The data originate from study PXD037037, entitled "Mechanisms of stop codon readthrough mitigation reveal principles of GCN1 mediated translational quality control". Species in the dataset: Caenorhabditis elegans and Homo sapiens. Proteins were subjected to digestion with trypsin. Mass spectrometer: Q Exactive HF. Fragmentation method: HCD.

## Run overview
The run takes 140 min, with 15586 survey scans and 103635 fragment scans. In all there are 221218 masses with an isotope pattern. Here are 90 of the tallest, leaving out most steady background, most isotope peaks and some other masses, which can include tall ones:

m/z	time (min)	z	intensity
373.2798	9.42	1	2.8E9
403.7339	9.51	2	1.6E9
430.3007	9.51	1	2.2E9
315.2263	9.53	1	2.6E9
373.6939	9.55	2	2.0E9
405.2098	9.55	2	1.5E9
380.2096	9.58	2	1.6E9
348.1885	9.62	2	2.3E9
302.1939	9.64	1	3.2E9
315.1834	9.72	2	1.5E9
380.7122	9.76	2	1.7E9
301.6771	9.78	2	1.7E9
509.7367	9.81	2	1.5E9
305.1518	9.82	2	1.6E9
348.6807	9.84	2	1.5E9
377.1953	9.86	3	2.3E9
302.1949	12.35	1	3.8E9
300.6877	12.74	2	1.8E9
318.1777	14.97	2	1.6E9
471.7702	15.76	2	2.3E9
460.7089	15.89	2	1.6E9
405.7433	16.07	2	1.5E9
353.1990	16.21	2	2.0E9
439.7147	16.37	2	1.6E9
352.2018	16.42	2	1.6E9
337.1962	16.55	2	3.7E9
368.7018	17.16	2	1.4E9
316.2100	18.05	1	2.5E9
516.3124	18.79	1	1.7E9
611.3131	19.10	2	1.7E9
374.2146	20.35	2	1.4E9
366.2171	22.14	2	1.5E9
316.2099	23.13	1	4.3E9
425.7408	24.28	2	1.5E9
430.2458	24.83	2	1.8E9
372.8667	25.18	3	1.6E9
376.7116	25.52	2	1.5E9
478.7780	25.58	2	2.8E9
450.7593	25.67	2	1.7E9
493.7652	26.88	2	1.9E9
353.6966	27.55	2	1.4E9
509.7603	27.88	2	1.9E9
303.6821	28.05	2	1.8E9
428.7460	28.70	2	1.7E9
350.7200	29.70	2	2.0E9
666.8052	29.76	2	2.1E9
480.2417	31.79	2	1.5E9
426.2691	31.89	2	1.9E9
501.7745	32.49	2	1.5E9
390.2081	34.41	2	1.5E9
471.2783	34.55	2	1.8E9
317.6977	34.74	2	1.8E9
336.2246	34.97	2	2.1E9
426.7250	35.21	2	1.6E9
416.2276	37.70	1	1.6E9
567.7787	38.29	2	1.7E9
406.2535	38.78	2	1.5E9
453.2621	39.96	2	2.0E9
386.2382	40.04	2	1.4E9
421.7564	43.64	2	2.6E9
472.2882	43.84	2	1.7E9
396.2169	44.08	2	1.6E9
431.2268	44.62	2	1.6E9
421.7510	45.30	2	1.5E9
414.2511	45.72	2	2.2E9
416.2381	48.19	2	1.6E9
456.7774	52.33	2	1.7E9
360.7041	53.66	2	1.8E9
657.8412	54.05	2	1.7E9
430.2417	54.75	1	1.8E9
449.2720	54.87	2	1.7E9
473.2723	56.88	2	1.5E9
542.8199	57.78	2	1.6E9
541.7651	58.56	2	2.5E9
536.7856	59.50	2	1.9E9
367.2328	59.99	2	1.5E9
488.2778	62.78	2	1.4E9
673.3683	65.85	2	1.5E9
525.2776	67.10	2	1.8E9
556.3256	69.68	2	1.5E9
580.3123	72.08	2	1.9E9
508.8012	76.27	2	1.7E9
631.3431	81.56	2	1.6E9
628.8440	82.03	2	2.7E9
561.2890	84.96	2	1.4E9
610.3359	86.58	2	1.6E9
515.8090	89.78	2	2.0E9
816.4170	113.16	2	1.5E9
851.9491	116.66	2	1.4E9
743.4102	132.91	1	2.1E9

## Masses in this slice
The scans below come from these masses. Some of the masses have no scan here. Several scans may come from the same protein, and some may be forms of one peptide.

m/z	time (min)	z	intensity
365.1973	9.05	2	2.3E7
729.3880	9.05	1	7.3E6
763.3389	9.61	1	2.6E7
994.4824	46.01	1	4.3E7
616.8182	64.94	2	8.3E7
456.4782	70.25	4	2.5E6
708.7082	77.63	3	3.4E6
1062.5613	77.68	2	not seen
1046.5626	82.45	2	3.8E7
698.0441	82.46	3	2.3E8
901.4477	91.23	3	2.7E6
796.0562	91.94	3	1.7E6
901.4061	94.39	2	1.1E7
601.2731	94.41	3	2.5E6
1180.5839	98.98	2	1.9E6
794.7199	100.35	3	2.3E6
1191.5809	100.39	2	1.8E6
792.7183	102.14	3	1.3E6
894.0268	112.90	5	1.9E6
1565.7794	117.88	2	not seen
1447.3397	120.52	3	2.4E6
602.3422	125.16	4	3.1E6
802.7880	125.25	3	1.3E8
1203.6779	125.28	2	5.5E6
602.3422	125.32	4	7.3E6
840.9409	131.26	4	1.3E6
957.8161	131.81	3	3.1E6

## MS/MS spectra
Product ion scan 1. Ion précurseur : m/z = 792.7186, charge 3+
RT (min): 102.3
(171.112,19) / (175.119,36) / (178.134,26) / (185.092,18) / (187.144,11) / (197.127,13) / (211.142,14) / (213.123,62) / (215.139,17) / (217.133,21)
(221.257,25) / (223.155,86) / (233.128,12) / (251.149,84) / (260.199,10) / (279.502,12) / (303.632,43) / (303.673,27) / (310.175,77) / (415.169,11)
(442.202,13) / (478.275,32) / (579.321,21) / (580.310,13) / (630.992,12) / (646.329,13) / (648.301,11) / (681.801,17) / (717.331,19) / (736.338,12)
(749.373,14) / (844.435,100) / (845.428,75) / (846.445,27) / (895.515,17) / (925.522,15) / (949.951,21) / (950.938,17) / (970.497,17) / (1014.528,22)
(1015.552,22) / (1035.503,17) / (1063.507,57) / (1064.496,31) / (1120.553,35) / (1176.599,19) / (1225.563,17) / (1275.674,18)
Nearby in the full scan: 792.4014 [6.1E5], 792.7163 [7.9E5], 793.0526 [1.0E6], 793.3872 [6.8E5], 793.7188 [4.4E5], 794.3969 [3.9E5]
Peptide: HLGGIPWTYAEDAVPTLTPC[Carbamidomethyl]R with a sodium ion in place of a proton (+21.982 Da) (unlocalised) (confidence 0.40)
Fragment annotation: 175.119 (y1), 223.155 (a2), 251.149 (b2), 415.169 (y3-17), 478.275 (b5), 646.329 (y5), 681.801 (b12^2), 717.331 (b13^2), 844.435 (y7), 949.951 (y16^2), 1014.528 (y9), 1063.507 (y19^2)

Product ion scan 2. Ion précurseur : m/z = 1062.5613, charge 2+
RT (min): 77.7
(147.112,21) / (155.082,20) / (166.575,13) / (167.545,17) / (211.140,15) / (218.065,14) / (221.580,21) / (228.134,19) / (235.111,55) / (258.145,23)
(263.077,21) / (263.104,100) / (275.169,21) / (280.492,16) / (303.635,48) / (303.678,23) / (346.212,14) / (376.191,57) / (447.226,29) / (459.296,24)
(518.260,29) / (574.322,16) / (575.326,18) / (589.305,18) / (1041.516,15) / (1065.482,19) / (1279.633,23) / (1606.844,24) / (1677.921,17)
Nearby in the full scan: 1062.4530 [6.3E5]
Peptide: M[Dioxidation]VLAAAGGVEHQQLLDLAQK (confidence 0.90)
Fragment annotation: 147.112 (y1), 235.111 (a2), 258.145 (y2-17), 263.104 (b2), 275.169 (y2), 346.212 (y3), 376.191 (b3), 447.226 (b4), 459.296 (y4), 518.260 (b5), 574.322 (y5), 589.305 (b6), 1606.844 (y15), 1677.921 (y16)

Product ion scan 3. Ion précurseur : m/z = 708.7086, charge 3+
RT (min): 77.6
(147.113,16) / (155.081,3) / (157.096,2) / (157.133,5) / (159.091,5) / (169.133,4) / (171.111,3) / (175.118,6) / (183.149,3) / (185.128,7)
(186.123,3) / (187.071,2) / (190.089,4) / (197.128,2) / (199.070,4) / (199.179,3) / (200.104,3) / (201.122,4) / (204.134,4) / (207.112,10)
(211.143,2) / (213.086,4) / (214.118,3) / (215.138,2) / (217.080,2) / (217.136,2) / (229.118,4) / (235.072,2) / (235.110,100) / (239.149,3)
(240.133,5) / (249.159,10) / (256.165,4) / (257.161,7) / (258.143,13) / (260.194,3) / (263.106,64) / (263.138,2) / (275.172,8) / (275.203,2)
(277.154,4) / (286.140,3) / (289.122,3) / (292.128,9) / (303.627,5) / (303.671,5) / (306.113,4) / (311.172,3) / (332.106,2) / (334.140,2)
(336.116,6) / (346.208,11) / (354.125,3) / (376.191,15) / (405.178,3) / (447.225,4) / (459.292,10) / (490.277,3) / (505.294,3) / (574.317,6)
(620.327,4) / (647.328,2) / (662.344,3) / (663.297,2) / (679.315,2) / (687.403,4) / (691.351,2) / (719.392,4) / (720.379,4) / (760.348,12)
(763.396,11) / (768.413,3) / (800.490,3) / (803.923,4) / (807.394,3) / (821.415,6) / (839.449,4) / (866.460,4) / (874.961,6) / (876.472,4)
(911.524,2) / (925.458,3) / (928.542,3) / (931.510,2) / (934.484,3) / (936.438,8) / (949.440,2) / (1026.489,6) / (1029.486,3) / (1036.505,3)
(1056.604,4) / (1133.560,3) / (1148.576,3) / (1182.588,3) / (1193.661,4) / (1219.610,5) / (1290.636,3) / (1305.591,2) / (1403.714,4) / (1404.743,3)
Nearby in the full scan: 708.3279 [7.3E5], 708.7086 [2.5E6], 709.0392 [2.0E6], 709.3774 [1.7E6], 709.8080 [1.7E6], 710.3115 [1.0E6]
The same neutral mass as scan 2, in a different charge state and at about the same time. Recurring here: that scan's b2, b3, b4, y1, y2, y3, y4 and y5.
Peptide: M[Dioxidation]VLAAAGGVEHQQLLDLAQK (confidence 0.85)
Fragment annotation: 147.113 (y1), 157.096 (internal GV), 157.133 (internal LA-28), 185.128 (internal LA), 200.104 (internal AQ), 201.122 (internal VE-28), 214.118 (internal AAA), 229.118 (internal VE), 235.110 (a2), 256.165 (internal LAA), 257.161 (y2-18), 258.143 (y2-17), 263.106 (b2), 275.172 (y2), 286.140 (internal GVE), 346.208 (y3), 376.191 (b3), 447.225 (b4), 459.292 (y4), 574.317 (y5), 687.403 (y6), 768.413 (y14^2), 800.490 (y7), 803.923 (y15^2), 839.449 (y16^2), 866.460 (y17-17^2), 874.961 (y17^2), 911.524 (y8-17), 928.542 (y8), 931.510 (y18^2), 1056.604 (y9), 1193.661 (y10), 1404.743 (y12-17)

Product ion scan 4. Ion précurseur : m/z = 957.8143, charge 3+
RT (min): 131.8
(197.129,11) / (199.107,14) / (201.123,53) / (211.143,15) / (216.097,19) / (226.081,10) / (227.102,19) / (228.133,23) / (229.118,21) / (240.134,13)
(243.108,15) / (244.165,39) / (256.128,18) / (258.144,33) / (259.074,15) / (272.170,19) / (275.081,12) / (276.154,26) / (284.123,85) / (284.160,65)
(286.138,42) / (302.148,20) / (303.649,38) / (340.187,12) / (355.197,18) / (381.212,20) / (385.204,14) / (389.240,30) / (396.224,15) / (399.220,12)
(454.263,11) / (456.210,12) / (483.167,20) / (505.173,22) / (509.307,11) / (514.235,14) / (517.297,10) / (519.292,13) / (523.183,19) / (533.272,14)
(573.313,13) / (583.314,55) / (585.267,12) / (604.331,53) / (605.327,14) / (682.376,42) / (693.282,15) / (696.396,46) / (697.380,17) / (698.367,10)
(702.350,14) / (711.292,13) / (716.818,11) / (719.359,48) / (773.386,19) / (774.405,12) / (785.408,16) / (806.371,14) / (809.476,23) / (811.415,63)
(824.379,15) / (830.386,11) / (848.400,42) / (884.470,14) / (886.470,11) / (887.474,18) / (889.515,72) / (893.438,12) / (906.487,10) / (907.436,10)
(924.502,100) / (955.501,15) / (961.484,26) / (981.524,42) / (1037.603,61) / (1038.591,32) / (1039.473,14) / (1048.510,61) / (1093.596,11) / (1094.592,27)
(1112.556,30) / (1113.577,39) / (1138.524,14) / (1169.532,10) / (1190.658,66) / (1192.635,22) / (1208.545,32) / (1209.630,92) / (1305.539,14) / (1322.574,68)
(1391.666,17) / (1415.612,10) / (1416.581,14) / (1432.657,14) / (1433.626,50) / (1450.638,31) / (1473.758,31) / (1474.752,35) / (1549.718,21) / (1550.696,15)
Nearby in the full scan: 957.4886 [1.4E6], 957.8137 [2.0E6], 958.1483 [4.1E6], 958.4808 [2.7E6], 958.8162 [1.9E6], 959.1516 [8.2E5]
Peptide: DLPK[Carboxymethyl]AVELLGDIVQNC[Carbamidomethyl]SLEDSQIEK (confidence 0.65)
Fragment annotation: 201.123 (a2), 211.143 (internal LP), 216.097 (internal SQ), 228.133 (internal VQ), 229.118 (b2), 243.108 (internal QN), 258.144 (y2-18), 275.081 (internal NC[Carbamidomethyl]), 276.154 (y2), 284.160 (internal PK[Carboxymethyl]), 286.138 (internal LGD), 355.197 (internal PK[Carboxymethyl]A), 389.240 (y3), 454.263 (internal PK[Carboxymethyl]AV), 517.297 (y4), 519.292 (b9^2), 583.314 (b5), 604.331 (y5), 605.327 (b11^2), 682.376 (b6), 696.396 (internal PK[Carboxymethyl]AVEL), 716.818 (y12-18^2), 719.359 (y6), 811.415 (b7), 830.386 (y7-18), 848.400 (y7), 906.487 (b8-18), 924.502 (b8), 961.484 (y8), 1037.603 (b9), 1048.510 (y9), 1094.592 (b10), 1208.545 (y10), 1209.630 (b11), 1305.539 (y11-17), 1322.574 (y11), 1432.657 (y12-18), 1433.626 (y12-17), 1450.638 (y12), 1549.718 (y13)

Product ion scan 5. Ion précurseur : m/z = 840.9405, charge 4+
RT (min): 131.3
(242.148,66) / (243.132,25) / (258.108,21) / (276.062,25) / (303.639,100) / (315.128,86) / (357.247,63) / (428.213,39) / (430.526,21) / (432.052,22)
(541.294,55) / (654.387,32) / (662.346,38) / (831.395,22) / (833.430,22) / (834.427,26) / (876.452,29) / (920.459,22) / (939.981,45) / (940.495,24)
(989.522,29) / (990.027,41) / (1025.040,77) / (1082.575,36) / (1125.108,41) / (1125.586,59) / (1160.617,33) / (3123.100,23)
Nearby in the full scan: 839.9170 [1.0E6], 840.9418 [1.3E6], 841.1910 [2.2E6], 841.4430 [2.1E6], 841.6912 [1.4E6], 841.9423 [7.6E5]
Peptide: GEQILLSDNAASLAVQAFLQM[Oxidation]CNLPIKVVCR (confidence 0.90)
Fragment annotation: 315.128 (b3), 428.213 (b4), 541.294 (b5), 939.981 (y16^2), 989.522 (y17^2), 990.027 (y17^2 M+1), 1025.040 (y18^2), 1125.108 (y20^2), 1160.617 (y21^2)

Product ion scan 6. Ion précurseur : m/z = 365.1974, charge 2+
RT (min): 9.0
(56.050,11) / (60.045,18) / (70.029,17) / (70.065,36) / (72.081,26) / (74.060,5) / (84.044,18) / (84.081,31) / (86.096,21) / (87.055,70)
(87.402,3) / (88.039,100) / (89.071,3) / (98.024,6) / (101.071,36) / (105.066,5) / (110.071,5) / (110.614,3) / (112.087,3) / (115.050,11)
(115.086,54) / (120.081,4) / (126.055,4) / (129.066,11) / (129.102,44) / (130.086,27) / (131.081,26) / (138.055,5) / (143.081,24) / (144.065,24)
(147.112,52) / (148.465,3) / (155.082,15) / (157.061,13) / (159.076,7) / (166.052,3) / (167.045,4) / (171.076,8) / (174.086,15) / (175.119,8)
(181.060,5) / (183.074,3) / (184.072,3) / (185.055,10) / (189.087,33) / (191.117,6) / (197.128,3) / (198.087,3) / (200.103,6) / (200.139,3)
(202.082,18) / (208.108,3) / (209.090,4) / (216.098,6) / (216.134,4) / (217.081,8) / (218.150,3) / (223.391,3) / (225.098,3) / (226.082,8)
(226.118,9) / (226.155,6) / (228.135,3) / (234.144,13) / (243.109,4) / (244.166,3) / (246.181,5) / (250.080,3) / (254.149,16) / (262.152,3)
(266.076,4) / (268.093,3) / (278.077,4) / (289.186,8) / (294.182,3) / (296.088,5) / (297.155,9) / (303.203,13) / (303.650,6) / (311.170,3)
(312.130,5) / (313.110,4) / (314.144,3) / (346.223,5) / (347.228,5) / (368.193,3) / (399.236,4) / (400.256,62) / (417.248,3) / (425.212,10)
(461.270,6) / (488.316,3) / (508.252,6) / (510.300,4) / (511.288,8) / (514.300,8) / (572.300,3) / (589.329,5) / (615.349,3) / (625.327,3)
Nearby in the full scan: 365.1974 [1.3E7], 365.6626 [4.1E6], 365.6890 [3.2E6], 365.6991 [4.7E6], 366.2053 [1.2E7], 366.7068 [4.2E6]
Peptide: NSQPGVK (confidence 0.99)
Fragment annotation: 60.045 (S immonium), 70.065 (P immonium), 72.081 (V immonium), 84.044 (Q-17 immonium), 84.081 (K-17 immonium), 87.055 (a1), 101.071 (Q immonium), 129.102 (y1-18), 130.086 (y1-17), 147.112 (y1), 174.086 (a2), 184.072 (b2-18), 185.055 (b2-17), 202.082 (b2), 246.181 (y2), 254.149 (internal PGV), 303.203 (y3), 312.130 (b3-18), 313.110 (b3-17), 400.256 (y4), 511.288 (y5-17), 615.349 (y6)

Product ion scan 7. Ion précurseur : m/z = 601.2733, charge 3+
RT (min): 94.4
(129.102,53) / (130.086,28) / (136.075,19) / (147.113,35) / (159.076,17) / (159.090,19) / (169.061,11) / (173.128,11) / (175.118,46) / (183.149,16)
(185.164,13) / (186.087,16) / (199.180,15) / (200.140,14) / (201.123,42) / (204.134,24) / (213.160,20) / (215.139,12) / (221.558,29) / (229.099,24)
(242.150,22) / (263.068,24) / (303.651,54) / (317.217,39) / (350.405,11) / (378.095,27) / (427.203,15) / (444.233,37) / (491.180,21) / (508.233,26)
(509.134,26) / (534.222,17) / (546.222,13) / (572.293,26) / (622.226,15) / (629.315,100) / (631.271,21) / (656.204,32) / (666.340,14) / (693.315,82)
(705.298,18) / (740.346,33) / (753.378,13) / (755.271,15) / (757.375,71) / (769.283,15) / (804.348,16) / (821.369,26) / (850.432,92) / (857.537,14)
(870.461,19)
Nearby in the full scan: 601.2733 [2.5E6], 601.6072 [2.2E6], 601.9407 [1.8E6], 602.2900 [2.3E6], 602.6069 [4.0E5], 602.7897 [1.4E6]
Peptide: IDDM[Oxidation]MFVLQGQWM[Oxidation]R (confidence 0.90); or IDDMM[Oxidation]FVLQGQWM[Oxidation]R (confidence 0.10)
Too few site-determining ions to place the modification firmly.
Fragment annotation for the first candidate: 159.090 (W immonium), 175.118 (y1), 201.123 (a2), 378.095 (internal DDM[Oxidation]), 444.233 (y3-64), 491.180 (b4), 508.233 (y3), 509.134 (internal DDM[Oxidation]M), 572.293 (y4-64), 622.226 (b5), 629.315 (y5-64), 693.315 (y5), 757.375 (y6-64), 769.283 (b6), 804.348 (y6-17), 821.369 (y6), 870.461 (y7-64)

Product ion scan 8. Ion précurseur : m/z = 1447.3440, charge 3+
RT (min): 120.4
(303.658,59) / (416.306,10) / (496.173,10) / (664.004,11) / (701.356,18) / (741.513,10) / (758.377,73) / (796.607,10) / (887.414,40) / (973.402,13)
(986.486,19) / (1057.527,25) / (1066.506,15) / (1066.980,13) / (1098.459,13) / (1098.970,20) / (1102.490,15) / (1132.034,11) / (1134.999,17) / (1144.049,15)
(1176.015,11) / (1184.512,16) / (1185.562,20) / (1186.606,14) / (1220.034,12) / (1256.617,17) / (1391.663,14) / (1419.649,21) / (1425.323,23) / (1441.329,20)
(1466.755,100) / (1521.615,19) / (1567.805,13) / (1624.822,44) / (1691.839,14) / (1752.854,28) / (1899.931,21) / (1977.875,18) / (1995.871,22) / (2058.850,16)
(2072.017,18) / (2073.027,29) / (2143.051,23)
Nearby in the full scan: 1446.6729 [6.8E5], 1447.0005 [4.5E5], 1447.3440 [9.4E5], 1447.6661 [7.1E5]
Peptide: EMQENDASM[Oxidation]RDVVFNYLHATAFQGTPLAQAVEGPSENVR isolated at M+2 (confidence 0.45); or EM[Oxidation]QENDASMRDVVFNYLHATAFQGTPLAQAVEGPSENVR isolated at M+2 (confidence 0.45)
Too few site-determining ions to place the modification firmly.
Fragment annotation for the first candidate: 701.356 (y6), 758.377 (y7), 887.414 (y8), 973.402 (b16^2), 986.486 (y9), 1057.527 (y10), 1098.459 (b18^2), 1176.015 (b20-17^2), 1184.512 (b20^2), 1220.034 (b21^2), 1256.617 (y12), 1466.755 (y14), 1521.615 (b13), 1567.805 (y15), 1624.822 (y16), 1752.854 (y17), 1899.931 (y18), 2058.850 (b17), 2072.017 (y20), 2073.027 (y20 M+1), 2143.051 (y21)

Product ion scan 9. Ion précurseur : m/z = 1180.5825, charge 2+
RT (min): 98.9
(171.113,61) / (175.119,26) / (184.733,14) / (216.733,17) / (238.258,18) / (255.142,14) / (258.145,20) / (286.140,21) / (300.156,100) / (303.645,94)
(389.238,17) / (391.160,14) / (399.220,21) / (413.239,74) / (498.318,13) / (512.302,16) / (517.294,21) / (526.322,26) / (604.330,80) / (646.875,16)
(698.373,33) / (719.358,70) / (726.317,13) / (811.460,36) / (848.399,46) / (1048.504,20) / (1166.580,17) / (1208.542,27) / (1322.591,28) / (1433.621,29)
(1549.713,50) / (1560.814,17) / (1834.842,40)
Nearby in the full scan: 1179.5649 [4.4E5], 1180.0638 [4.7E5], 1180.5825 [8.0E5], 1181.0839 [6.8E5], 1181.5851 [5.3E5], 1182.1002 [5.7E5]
Peptide: AVELLGDIVQNC[Carbamidomethyl]SLEDSQIEK (confidence 0.99)
Fragment annotation: 171.113 (b2), 258.145 (y2-18), 286.140 (internal LGD), 300.156 (b3), 389.238 (y3), 413.239 (b4), 517.294 (y4), 526.322 (b5), 604.330 (y5), 698.373 (b7), 719.358 (y6), 811.460 (b8), 848.399 (y7), 1048.504 (y9), 1208.542 (y10), 1322.591 (y11), 1433.621 (y12-17), 1549.713 (y13), 1834.842 (y16)

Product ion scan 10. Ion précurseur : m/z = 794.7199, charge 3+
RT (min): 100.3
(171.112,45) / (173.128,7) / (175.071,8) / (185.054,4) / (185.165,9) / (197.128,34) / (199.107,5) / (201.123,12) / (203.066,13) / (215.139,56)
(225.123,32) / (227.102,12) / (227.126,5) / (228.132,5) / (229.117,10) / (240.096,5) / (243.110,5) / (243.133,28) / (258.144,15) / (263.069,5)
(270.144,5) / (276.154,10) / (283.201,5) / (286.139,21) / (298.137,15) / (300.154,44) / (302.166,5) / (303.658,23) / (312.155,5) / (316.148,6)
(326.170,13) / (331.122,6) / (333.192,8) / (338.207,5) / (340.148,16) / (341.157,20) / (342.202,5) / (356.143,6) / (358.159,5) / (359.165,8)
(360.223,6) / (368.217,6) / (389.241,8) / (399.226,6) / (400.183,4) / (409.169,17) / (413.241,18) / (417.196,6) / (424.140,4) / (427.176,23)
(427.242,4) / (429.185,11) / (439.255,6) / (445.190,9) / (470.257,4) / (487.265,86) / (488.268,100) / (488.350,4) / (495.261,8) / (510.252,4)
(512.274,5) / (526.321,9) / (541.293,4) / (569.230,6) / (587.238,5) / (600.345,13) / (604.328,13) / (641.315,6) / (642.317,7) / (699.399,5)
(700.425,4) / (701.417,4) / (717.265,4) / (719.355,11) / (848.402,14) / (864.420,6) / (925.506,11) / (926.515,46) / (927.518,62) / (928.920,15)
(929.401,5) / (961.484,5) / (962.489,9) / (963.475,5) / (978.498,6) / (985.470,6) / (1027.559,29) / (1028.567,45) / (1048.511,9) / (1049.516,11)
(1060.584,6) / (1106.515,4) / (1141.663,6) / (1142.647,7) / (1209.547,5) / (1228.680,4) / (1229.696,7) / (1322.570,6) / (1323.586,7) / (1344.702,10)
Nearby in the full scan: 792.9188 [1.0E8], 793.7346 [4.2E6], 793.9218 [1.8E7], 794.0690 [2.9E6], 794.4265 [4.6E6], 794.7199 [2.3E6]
Relative to scan 9, the neutral mass is about 21.99 Da heavier. Shared peaks include that scan's b4, b5, y3, y5, y6, y7, y9 and y11.
Peptide: AVELLGDIVQNC[Carbamidomethyl]SLEDSQIEK with a sodium ion in place of a proton (+21.982 Da) (unlocalised) (confidence 0.90)
Fragment annotation: 171.112 (b2), 258.144 (y2-18), 276.154 (y2), 300.154 (b3), 389.241 (y3), 413.241 (b4), 526.321 (b5), 604.328 (y5), 719.355 (y6), 848.402 (y7), 928.920 (y16^2), 961.484 (y8), 985.470 (y17^2), 1048.511 (y9), 1049.516 (y9 M+1), 1060.584 (b10), 1106.515 (y19^2), 1322.570 (y11)

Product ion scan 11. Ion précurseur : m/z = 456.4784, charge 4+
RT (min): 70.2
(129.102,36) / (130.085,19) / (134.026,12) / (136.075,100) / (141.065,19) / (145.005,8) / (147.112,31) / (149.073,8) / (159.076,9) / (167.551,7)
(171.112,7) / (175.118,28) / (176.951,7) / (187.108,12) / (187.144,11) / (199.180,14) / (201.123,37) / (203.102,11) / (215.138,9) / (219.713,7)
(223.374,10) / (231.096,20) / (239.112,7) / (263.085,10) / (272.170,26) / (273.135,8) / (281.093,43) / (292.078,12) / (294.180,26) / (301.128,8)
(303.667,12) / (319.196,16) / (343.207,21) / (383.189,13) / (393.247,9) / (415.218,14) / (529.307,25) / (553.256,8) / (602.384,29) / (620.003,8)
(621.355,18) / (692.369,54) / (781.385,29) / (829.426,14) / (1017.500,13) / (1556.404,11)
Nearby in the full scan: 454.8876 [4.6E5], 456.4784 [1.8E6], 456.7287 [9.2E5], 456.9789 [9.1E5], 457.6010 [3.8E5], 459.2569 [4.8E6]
Peptide: ADLTEYLSTHYK[Carboxymethyl]APR (confidence 0.75)
Fragment annotation: 136.075 (Y immonium), 159.076 (a2), 175.118 (y1), 272.170 (y2), 343.207 (y3), 383.189 (b4-18), 415.218 (y6^2), 529.307 (y4), 692.369 (y5), 829.426 (y6), 1017.500 (y8)

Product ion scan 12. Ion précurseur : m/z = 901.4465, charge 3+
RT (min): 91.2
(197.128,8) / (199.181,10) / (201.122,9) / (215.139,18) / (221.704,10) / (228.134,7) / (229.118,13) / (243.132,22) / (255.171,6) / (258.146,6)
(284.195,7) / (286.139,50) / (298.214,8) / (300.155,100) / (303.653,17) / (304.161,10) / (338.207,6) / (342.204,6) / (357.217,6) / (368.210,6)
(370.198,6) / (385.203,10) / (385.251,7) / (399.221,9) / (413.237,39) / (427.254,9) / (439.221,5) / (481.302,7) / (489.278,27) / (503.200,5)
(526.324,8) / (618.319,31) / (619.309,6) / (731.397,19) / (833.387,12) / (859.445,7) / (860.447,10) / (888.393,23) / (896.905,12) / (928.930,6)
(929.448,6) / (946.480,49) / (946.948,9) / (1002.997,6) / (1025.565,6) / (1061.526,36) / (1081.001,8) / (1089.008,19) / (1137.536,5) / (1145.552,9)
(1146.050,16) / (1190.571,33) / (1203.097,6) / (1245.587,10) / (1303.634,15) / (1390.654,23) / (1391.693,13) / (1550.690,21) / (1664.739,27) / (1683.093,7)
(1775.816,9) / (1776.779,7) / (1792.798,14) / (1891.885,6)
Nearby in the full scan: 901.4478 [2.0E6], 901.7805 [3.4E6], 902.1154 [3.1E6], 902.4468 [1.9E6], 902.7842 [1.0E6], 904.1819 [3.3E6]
Against scan 9, the neutral mass is about 342.17 Da heavier. Shared peaks include that scan's b3, b4 and b5. Shifted by that mass: that scan's y3 to 731.397 (y5 here), y5 to 946.480 (y7 here), y6 to 1061.526 (y8 here), y7 to 1190.571 (y9 here), y9 to 1390.654 (y11 here).
Peptide: AVELLGDIVQNC[Carbamidomethyl]SLEDSQIEK[Carbamidomethyl]ER (confidence 0.90)
Fragment annotation: 201.122 (internal SL), 215.139 (internal EL-28), 228.134 (internal VQ), 229.118 (internal VE), 243.132 (internal EL), 284.195 (internal LLG), 286.139 (internal LGD), 300.155 (b3), 304.161 (y2), 342.204 (internal VEL), 399.221 (internal LLGD), 413.237 (b4), 489.278 (y3), 526.324 (b5), 618.319 (y4), 731.397 (y5), 888.393 (y14-17^2), 896.905 (y14^2), 946.480 (y7), 1002.997 (y16^2), 1061.526 (y8), 1089.008 (y18^2), 1145.552 (y19^2), 1146.050 (y19^2 M+1), 1190.571 (y9), 1303.634 (y10), 1390.654 (y11), 1550.690 (y12), 1664.739 (y13), 1775.816 (y14-17), 1792.798 (y14), 1891.885 (y15)

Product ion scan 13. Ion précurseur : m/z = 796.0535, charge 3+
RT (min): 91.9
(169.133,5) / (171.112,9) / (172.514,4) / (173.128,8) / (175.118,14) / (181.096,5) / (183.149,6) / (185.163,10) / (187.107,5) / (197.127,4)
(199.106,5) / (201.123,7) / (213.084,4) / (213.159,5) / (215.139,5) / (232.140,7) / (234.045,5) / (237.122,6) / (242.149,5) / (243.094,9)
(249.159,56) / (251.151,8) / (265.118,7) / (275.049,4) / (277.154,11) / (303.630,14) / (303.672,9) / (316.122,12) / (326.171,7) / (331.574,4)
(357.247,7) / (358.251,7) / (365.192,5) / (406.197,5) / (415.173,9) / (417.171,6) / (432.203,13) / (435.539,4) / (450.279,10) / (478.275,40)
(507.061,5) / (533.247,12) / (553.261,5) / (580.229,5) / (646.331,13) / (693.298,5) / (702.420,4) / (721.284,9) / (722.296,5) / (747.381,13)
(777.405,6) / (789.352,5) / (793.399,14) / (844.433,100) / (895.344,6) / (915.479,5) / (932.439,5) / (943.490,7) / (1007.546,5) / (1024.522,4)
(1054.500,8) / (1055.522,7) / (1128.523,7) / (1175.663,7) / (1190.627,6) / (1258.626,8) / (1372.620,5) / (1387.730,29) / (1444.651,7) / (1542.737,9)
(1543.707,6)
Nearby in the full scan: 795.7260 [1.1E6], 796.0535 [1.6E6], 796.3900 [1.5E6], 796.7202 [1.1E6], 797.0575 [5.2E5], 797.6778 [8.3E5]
Peptide: HLGGIPW[Dioxidation]TYAEDAVPTLTPC[Carbamidomethyl]R (confidence 0.90)
Fragment annotation: 175.118 (y1), 251.151 (b2), 365.192 (b4), 415.173 (y3-17), 432.203 (y3), 450.279 (a5), 478.275 (b5), 533.247 (y4), 646.331 (y5), 747.381 (y6), 793.399 (b7), 844.433 (y7), 943.490 (y8), 1258.626 (y11), 1372.620 (b12), 1542.737 (b14)

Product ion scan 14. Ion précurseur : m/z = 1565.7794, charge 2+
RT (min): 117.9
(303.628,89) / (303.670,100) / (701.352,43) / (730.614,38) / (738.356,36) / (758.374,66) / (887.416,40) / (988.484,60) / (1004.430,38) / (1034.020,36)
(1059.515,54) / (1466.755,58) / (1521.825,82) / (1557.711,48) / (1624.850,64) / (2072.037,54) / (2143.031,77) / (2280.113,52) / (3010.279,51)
Peptide: DVVFNYLHATAFQGTPLAQAVEGPSENVR (confidence 0.90)
Fragment annotation: 701.352 (y6), 738.356 (b6), 758.374 (y7), 887.416 (y8), 988.484 (b8), 1059.515 (b9), 1466.755 (y14), 1624.850 (y16), 2072.037 (y20), 2143.031 (y21), 2280.113 (y22)

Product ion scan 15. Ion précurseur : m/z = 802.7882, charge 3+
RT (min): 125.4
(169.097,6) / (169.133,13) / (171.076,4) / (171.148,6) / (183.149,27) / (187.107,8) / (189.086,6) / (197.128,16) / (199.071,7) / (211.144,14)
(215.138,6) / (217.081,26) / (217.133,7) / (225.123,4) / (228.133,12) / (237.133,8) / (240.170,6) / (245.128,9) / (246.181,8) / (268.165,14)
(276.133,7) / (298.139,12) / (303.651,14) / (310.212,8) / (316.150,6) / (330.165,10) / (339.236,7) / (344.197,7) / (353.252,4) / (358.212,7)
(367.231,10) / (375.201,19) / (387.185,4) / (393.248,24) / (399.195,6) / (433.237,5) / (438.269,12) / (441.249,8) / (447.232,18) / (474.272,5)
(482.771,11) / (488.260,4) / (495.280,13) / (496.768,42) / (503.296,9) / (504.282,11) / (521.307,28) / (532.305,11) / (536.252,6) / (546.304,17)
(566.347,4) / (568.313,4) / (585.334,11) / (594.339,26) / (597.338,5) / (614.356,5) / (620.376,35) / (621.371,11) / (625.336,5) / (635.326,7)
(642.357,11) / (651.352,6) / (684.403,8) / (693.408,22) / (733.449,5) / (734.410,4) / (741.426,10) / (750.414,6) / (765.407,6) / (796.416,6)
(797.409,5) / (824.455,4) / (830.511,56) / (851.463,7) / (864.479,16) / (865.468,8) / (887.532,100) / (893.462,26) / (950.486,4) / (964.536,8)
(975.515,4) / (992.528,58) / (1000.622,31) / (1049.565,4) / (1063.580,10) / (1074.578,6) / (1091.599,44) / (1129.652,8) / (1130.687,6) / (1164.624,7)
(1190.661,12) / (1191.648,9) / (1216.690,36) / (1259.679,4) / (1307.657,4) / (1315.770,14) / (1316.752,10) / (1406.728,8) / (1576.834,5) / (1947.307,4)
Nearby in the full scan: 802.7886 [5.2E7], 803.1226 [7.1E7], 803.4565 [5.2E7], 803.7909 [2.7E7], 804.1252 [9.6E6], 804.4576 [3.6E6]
Peptide: VPFIHVGNQVVSELGPIVQFVK (confidence 0.99)
Fragment annotation: 169.097 (internal VS-18), 169.133 (a2), 183.149 (internal PI-28), 187.107 (internal VS), 189.086 (internal SE-28), 197.128 (b2), 199.071 (internal SE-18), 211.144 (internal PI), 217.081 (internal SE), 217.133 (internal PF-28), 228.133 (internal QV), 237.133 (internal HV), 245.128 (internal PF), 246.181 (y2), 268.165 (internal LGP), 276.133 (internal QF), 298.139 (internal VSE-18), 310.212 (internal PIV), 316.150 (internal VSE), 330.165 (internal SEL), 344.197 (b3), 358.212 (internal PFI), 367.231 (y6^2), 375.201 (internal VQF), 387.185 (internal SELG), 393.248 (y3), 399.195 (internal VGNQ), 438.269 (internal PIVQ), 474.272 (internal VQFV), 488.260 (b9-17^2), 496.768 (b9^2), 503.296 (y4-18), 504.282 (y4-17), 521.307 (y4), 546.304 (b10^2), 566.347 (a5), 585.334 (internal PIVQF), 594.339 (b5), 620.376 (y5), 684.403 (internal PIVQFV), 693.408 (b6), 733.449 (y6), 830.511 (y7), 864.479 (b8), 887.532 (y8), 964.536 (a9), 975.515 (b9-17), 992.528 (b9), 1000.622 (y9), 1074.578 (b10-17), 1091.599 (b10), 1129.652 (y10), 1190.661 (b11), 1216.690 (y11), 1259.679 (b12-18), 1315.770 (y12), 1406.728 (b13), 1576.834 (b15)

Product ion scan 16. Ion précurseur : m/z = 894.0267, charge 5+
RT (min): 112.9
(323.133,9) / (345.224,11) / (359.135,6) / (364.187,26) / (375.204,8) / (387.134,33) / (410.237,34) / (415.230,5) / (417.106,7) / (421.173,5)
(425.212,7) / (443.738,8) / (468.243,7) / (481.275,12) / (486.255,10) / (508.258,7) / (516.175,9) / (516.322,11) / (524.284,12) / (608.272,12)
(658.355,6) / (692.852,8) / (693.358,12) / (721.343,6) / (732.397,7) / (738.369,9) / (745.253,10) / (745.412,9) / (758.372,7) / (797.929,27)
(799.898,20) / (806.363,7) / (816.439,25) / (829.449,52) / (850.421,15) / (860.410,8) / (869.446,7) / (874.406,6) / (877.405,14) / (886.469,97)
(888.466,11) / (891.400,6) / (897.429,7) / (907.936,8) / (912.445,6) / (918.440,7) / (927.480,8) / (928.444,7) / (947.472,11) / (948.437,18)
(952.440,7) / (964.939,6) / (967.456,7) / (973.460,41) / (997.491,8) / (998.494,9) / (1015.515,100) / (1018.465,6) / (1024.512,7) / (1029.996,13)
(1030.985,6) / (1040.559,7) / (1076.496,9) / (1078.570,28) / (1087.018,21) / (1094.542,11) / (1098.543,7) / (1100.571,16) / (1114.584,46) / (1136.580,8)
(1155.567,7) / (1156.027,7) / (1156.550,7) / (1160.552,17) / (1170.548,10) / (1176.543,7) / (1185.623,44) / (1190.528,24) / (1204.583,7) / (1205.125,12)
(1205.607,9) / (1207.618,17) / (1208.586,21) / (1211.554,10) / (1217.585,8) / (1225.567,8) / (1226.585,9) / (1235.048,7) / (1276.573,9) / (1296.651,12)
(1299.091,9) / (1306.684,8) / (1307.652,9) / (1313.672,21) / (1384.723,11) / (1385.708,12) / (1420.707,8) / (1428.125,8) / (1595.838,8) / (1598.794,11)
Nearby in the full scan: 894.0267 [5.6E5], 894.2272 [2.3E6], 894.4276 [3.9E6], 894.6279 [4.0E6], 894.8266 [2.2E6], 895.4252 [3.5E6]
Peptide: EM[Oxidation]QENDASMRDVVFNYLHATAFQGTPLAQAVEGPSENVRK (confidence 0.85)
Fragment annotation: 387.134 (b3-18), 410.237 (internal PLAQ), 415.230 (y7^2), 443.738 (y8^2), 481.275 (internal PLAQA), 508.258 (y9^2), 516.175 (b4-18), 516.322 (y4), 692.852 (y13^2), 693.358 (y13^2 M+1), 732.397 (y6), 745.253 (b6-18), 797.929 (y15^2), 829.449 (y7), 869.446 (y8-17), 886.469 (y8), 997.491 (y9-18), 998.494 (y9-17), 1015.515 (y9), 1100.571 (y21^2), 1114.584 (y10), 1185.623 (y11), 1296.651 (y12-17), 1313.672 (y12), 1384.723 (y13), 1428.125 (b25-17^2)

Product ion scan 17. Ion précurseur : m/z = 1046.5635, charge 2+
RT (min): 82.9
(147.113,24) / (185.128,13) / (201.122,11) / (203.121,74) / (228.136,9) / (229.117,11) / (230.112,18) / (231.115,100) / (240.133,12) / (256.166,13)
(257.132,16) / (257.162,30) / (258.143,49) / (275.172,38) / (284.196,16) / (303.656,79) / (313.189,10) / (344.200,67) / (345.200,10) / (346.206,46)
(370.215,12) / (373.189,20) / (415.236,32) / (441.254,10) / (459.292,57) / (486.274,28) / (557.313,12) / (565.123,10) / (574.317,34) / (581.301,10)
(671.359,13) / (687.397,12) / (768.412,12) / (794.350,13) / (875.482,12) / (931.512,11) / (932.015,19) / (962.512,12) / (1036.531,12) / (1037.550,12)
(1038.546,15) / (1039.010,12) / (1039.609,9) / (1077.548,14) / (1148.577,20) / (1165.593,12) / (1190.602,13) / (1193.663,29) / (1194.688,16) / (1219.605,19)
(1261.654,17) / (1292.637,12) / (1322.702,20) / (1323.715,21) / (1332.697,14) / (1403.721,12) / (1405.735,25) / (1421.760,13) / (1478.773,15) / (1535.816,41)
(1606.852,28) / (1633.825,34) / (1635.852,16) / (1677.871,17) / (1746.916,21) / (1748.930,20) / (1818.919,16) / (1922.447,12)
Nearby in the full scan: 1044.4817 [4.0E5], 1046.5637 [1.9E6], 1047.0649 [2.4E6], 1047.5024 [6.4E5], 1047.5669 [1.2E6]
Compared with scan 3, the neutral mass is about 31.99 Da lighter. Recurring here: that scan's y2, y3, y4, y5, y6, y10, y14^2 and y18^2. Shifted by that mass: that scan's b2 to 231.115, b3 to 344.200, b4 to 415.236.
Peptide: MVLAAAGGVEHQQLLDLAQK (confidence 0.99)
Fragment annotation: 147.113 (y1), 185.128 (internal LA), 201.122 (internal VE-28), 203.121 (a2), 229.117 (internal VE), 231.115 (b2), 256.166 (internal LAA), 257.162 (y2-18), 258.143 (y2-17), 275.172 (y2), 284.196 (internal VLA), 313.189 (internal LAQ), 344.200 (b3), 346.206 (y3), 415.236 (b4), 459.292 (y4), 486.274 (b5), 557.313 (b6), 574.317 (y5), 671.359 (b8), 687.397 (y6), 768.412 (y14^2), 931.512 (y18^2), 932.015 (y18^2 M+1), 1036.531 (b11), 1037.550 (p-18^2), 1193.663 (y10), 1292.637 (b13), 1322.702 (y11), 1323.715 (y11 M+1), 1405.735 (b14), 1421.760 (y12), 1478.773 (y13), 1535.816 (y14), 1606.852 (y15), 1633.825 (b16), 1677.871 (y16), 1746.916 (b17), 1748.930 (y17)

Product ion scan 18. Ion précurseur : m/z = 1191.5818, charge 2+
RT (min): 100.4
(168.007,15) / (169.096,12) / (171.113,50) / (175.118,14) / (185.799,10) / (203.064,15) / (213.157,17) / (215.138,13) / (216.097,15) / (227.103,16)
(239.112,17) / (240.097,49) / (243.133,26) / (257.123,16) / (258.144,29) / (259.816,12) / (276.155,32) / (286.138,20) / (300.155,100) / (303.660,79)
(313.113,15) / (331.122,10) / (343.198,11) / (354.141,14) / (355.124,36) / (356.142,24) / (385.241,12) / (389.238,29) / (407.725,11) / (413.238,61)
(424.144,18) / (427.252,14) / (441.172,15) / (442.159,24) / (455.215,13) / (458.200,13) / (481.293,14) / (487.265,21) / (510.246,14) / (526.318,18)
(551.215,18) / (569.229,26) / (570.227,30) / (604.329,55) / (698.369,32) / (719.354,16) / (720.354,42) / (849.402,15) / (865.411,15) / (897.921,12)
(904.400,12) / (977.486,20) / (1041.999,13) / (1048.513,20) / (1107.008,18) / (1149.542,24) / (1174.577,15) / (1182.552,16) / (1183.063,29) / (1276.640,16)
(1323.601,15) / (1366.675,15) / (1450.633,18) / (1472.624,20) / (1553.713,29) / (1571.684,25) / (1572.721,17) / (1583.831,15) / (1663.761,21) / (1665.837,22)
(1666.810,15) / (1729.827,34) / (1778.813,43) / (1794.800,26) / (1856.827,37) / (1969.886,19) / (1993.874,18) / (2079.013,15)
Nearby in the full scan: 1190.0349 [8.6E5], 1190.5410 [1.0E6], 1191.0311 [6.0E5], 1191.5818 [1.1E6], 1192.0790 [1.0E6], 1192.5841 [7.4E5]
The same neutral mass as scan 10, at another charge and at about the same time. A modification may sit on another residue here, which would move the fragments between the two sites. The peaks in common include that scan's b2, b3, b4, b5, y2, y3, y5 and y6.
Peptide: AVELLGDIVQNC[Carbamidomethyl]SLEDSQIEK plus a sodium ion in place of a proton (+21.982 Da), site not determined (confidence 0.90)
Fragment annotation: 171.113 (b2), 258.144 (y2-18), 276.155 (y2), 286.138 (internal LGD), 300.155 (b3), 313.113 (internal DSQ-18), 331.122 (internal DSQ), 385.241 (a4), 389.238 (y3), 413.238 (b4), 526.318 (b5), 604.329 (y5), 698.369 (b7), 719.354 (y6), 1041.999 (y18^2), 1183.063 (p-17^2), 1472.624 (y12), 1571.684 (y13), 1778.813 (b16), 1856.827 (y16)

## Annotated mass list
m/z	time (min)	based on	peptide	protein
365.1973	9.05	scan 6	NSQPGVK	RBM34
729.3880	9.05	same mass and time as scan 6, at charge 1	NSQPGVK	RBM34
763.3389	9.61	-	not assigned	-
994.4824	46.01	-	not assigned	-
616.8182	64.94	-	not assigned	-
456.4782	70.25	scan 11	ADLTEYLSTHYK[Carboxymethyl]APR (uncertain)	UQCRC1, if the peptide is right
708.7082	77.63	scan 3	M[Dioxidation]VLAAAGGVEHQQLLDLAQK	UQCRC1
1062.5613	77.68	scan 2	M[Dioxidation]VLAAAGGVEHQQLLDLAQK	UQCRC1
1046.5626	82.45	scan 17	MVLAAAGGVEHQQLLDLAQK	UQCRC1
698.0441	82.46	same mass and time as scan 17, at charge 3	MVLAAAGGVEHQQLLDLAQK	UQCRC1
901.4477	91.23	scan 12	AVELLGDIVQNC[Carbamidomethyl]SLEDSQIEK[Carbamidomethyl]ER	UQCRC1
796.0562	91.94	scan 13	HLGGIPW[Dioxidation]TYAEDAVPTLTPC[Carbamidomethyl]R	UQCRC1
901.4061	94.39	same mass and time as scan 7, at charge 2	IDDM[Oxidation]MFVLQGQWM[Oxidation]R (site uncertain)	UQCRC1
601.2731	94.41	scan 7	IDDM[Oxidation]MFVLQGQWM[Oxidation]R (site uncertain)	UQCRC1
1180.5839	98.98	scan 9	AVELLGDIVQNC[Carbamidomethyl]SLEDSQIEK	UQCRC1
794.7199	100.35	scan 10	AVELLGDIVQNC[Carbamidomethyl]SLEDSQIEK with a sodium ion in place of a proton (+21.982 Da); the site is not settled	UQCRC1
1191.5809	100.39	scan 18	AVELLGDIVQNC[Carbamidomethyl]SLEDSQIEK with a sodium ion in place of a proton (+21.982 Da) (unlocalised)	UQCRC1
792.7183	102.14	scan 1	HLGGIPWTYAEDAVPTLTPC[Carbamidomethyl]R + a sodium ion in place of a proton (+21.982 Da) (site open) (only a guess)	UQCRC1, if the peptide is right
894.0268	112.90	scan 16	EM[Oxidation]QENDASMRDVVFNYLHATAFQGTPLAQAVEGPSENVRK	UQCRC1
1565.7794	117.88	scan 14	DVVFNYLHATAFQGTPLAQAVEGPSENVR	UQCRC1
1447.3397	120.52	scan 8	EMQENDASM[Oxidation]RDVVFNYLHATAFQGTPLAQAVEGPSENVR isolated at M+2 (site uncertain)	UQCRC1
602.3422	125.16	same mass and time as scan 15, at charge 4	VPFIHVGNQVVSELGPIVQFVK	MTX2
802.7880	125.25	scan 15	VPFIHVGNQVVSELGPIVQFVK	MTX2
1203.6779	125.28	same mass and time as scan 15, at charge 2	VPFIHVGNQVVSELGPIVQFVK	MTX2
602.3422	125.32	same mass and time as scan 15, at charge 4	VPFIHVGNQVVSELGPIVQFVK	MTX2
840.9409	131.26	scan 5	GEQILLSDNAASLAVQAFLQM[Oxidation]CNLPIKVVCR	MTX2
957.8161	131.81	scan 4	DLPK[Carboxymethyl]AVELLGDIVQNC[Carbamidomethyl]SLEDSQIEK (uncertain)	UQCRC1, if the peptide is right

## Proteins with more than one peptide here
- Scans 2, 3, 7, 8, 9, 10, 12, 13, 14, 16, 17 and 18: 8 peptides of Cytochrome b-c1 complex subunit 1, mitochondrial (UQCRC1, P31930, Homo sapiens). These scans cover residues 143-165, 171-210, 229-269 and 365-378 of its 480 residues. Scans 1, 4 and 11 may belong here too.
- Scans 5 and 15: 2 peptides of Metaxin-2 (MTX2, O75431, Homo sapiens). These scans cover residues 30-60 and 72-93 of its 263 residues.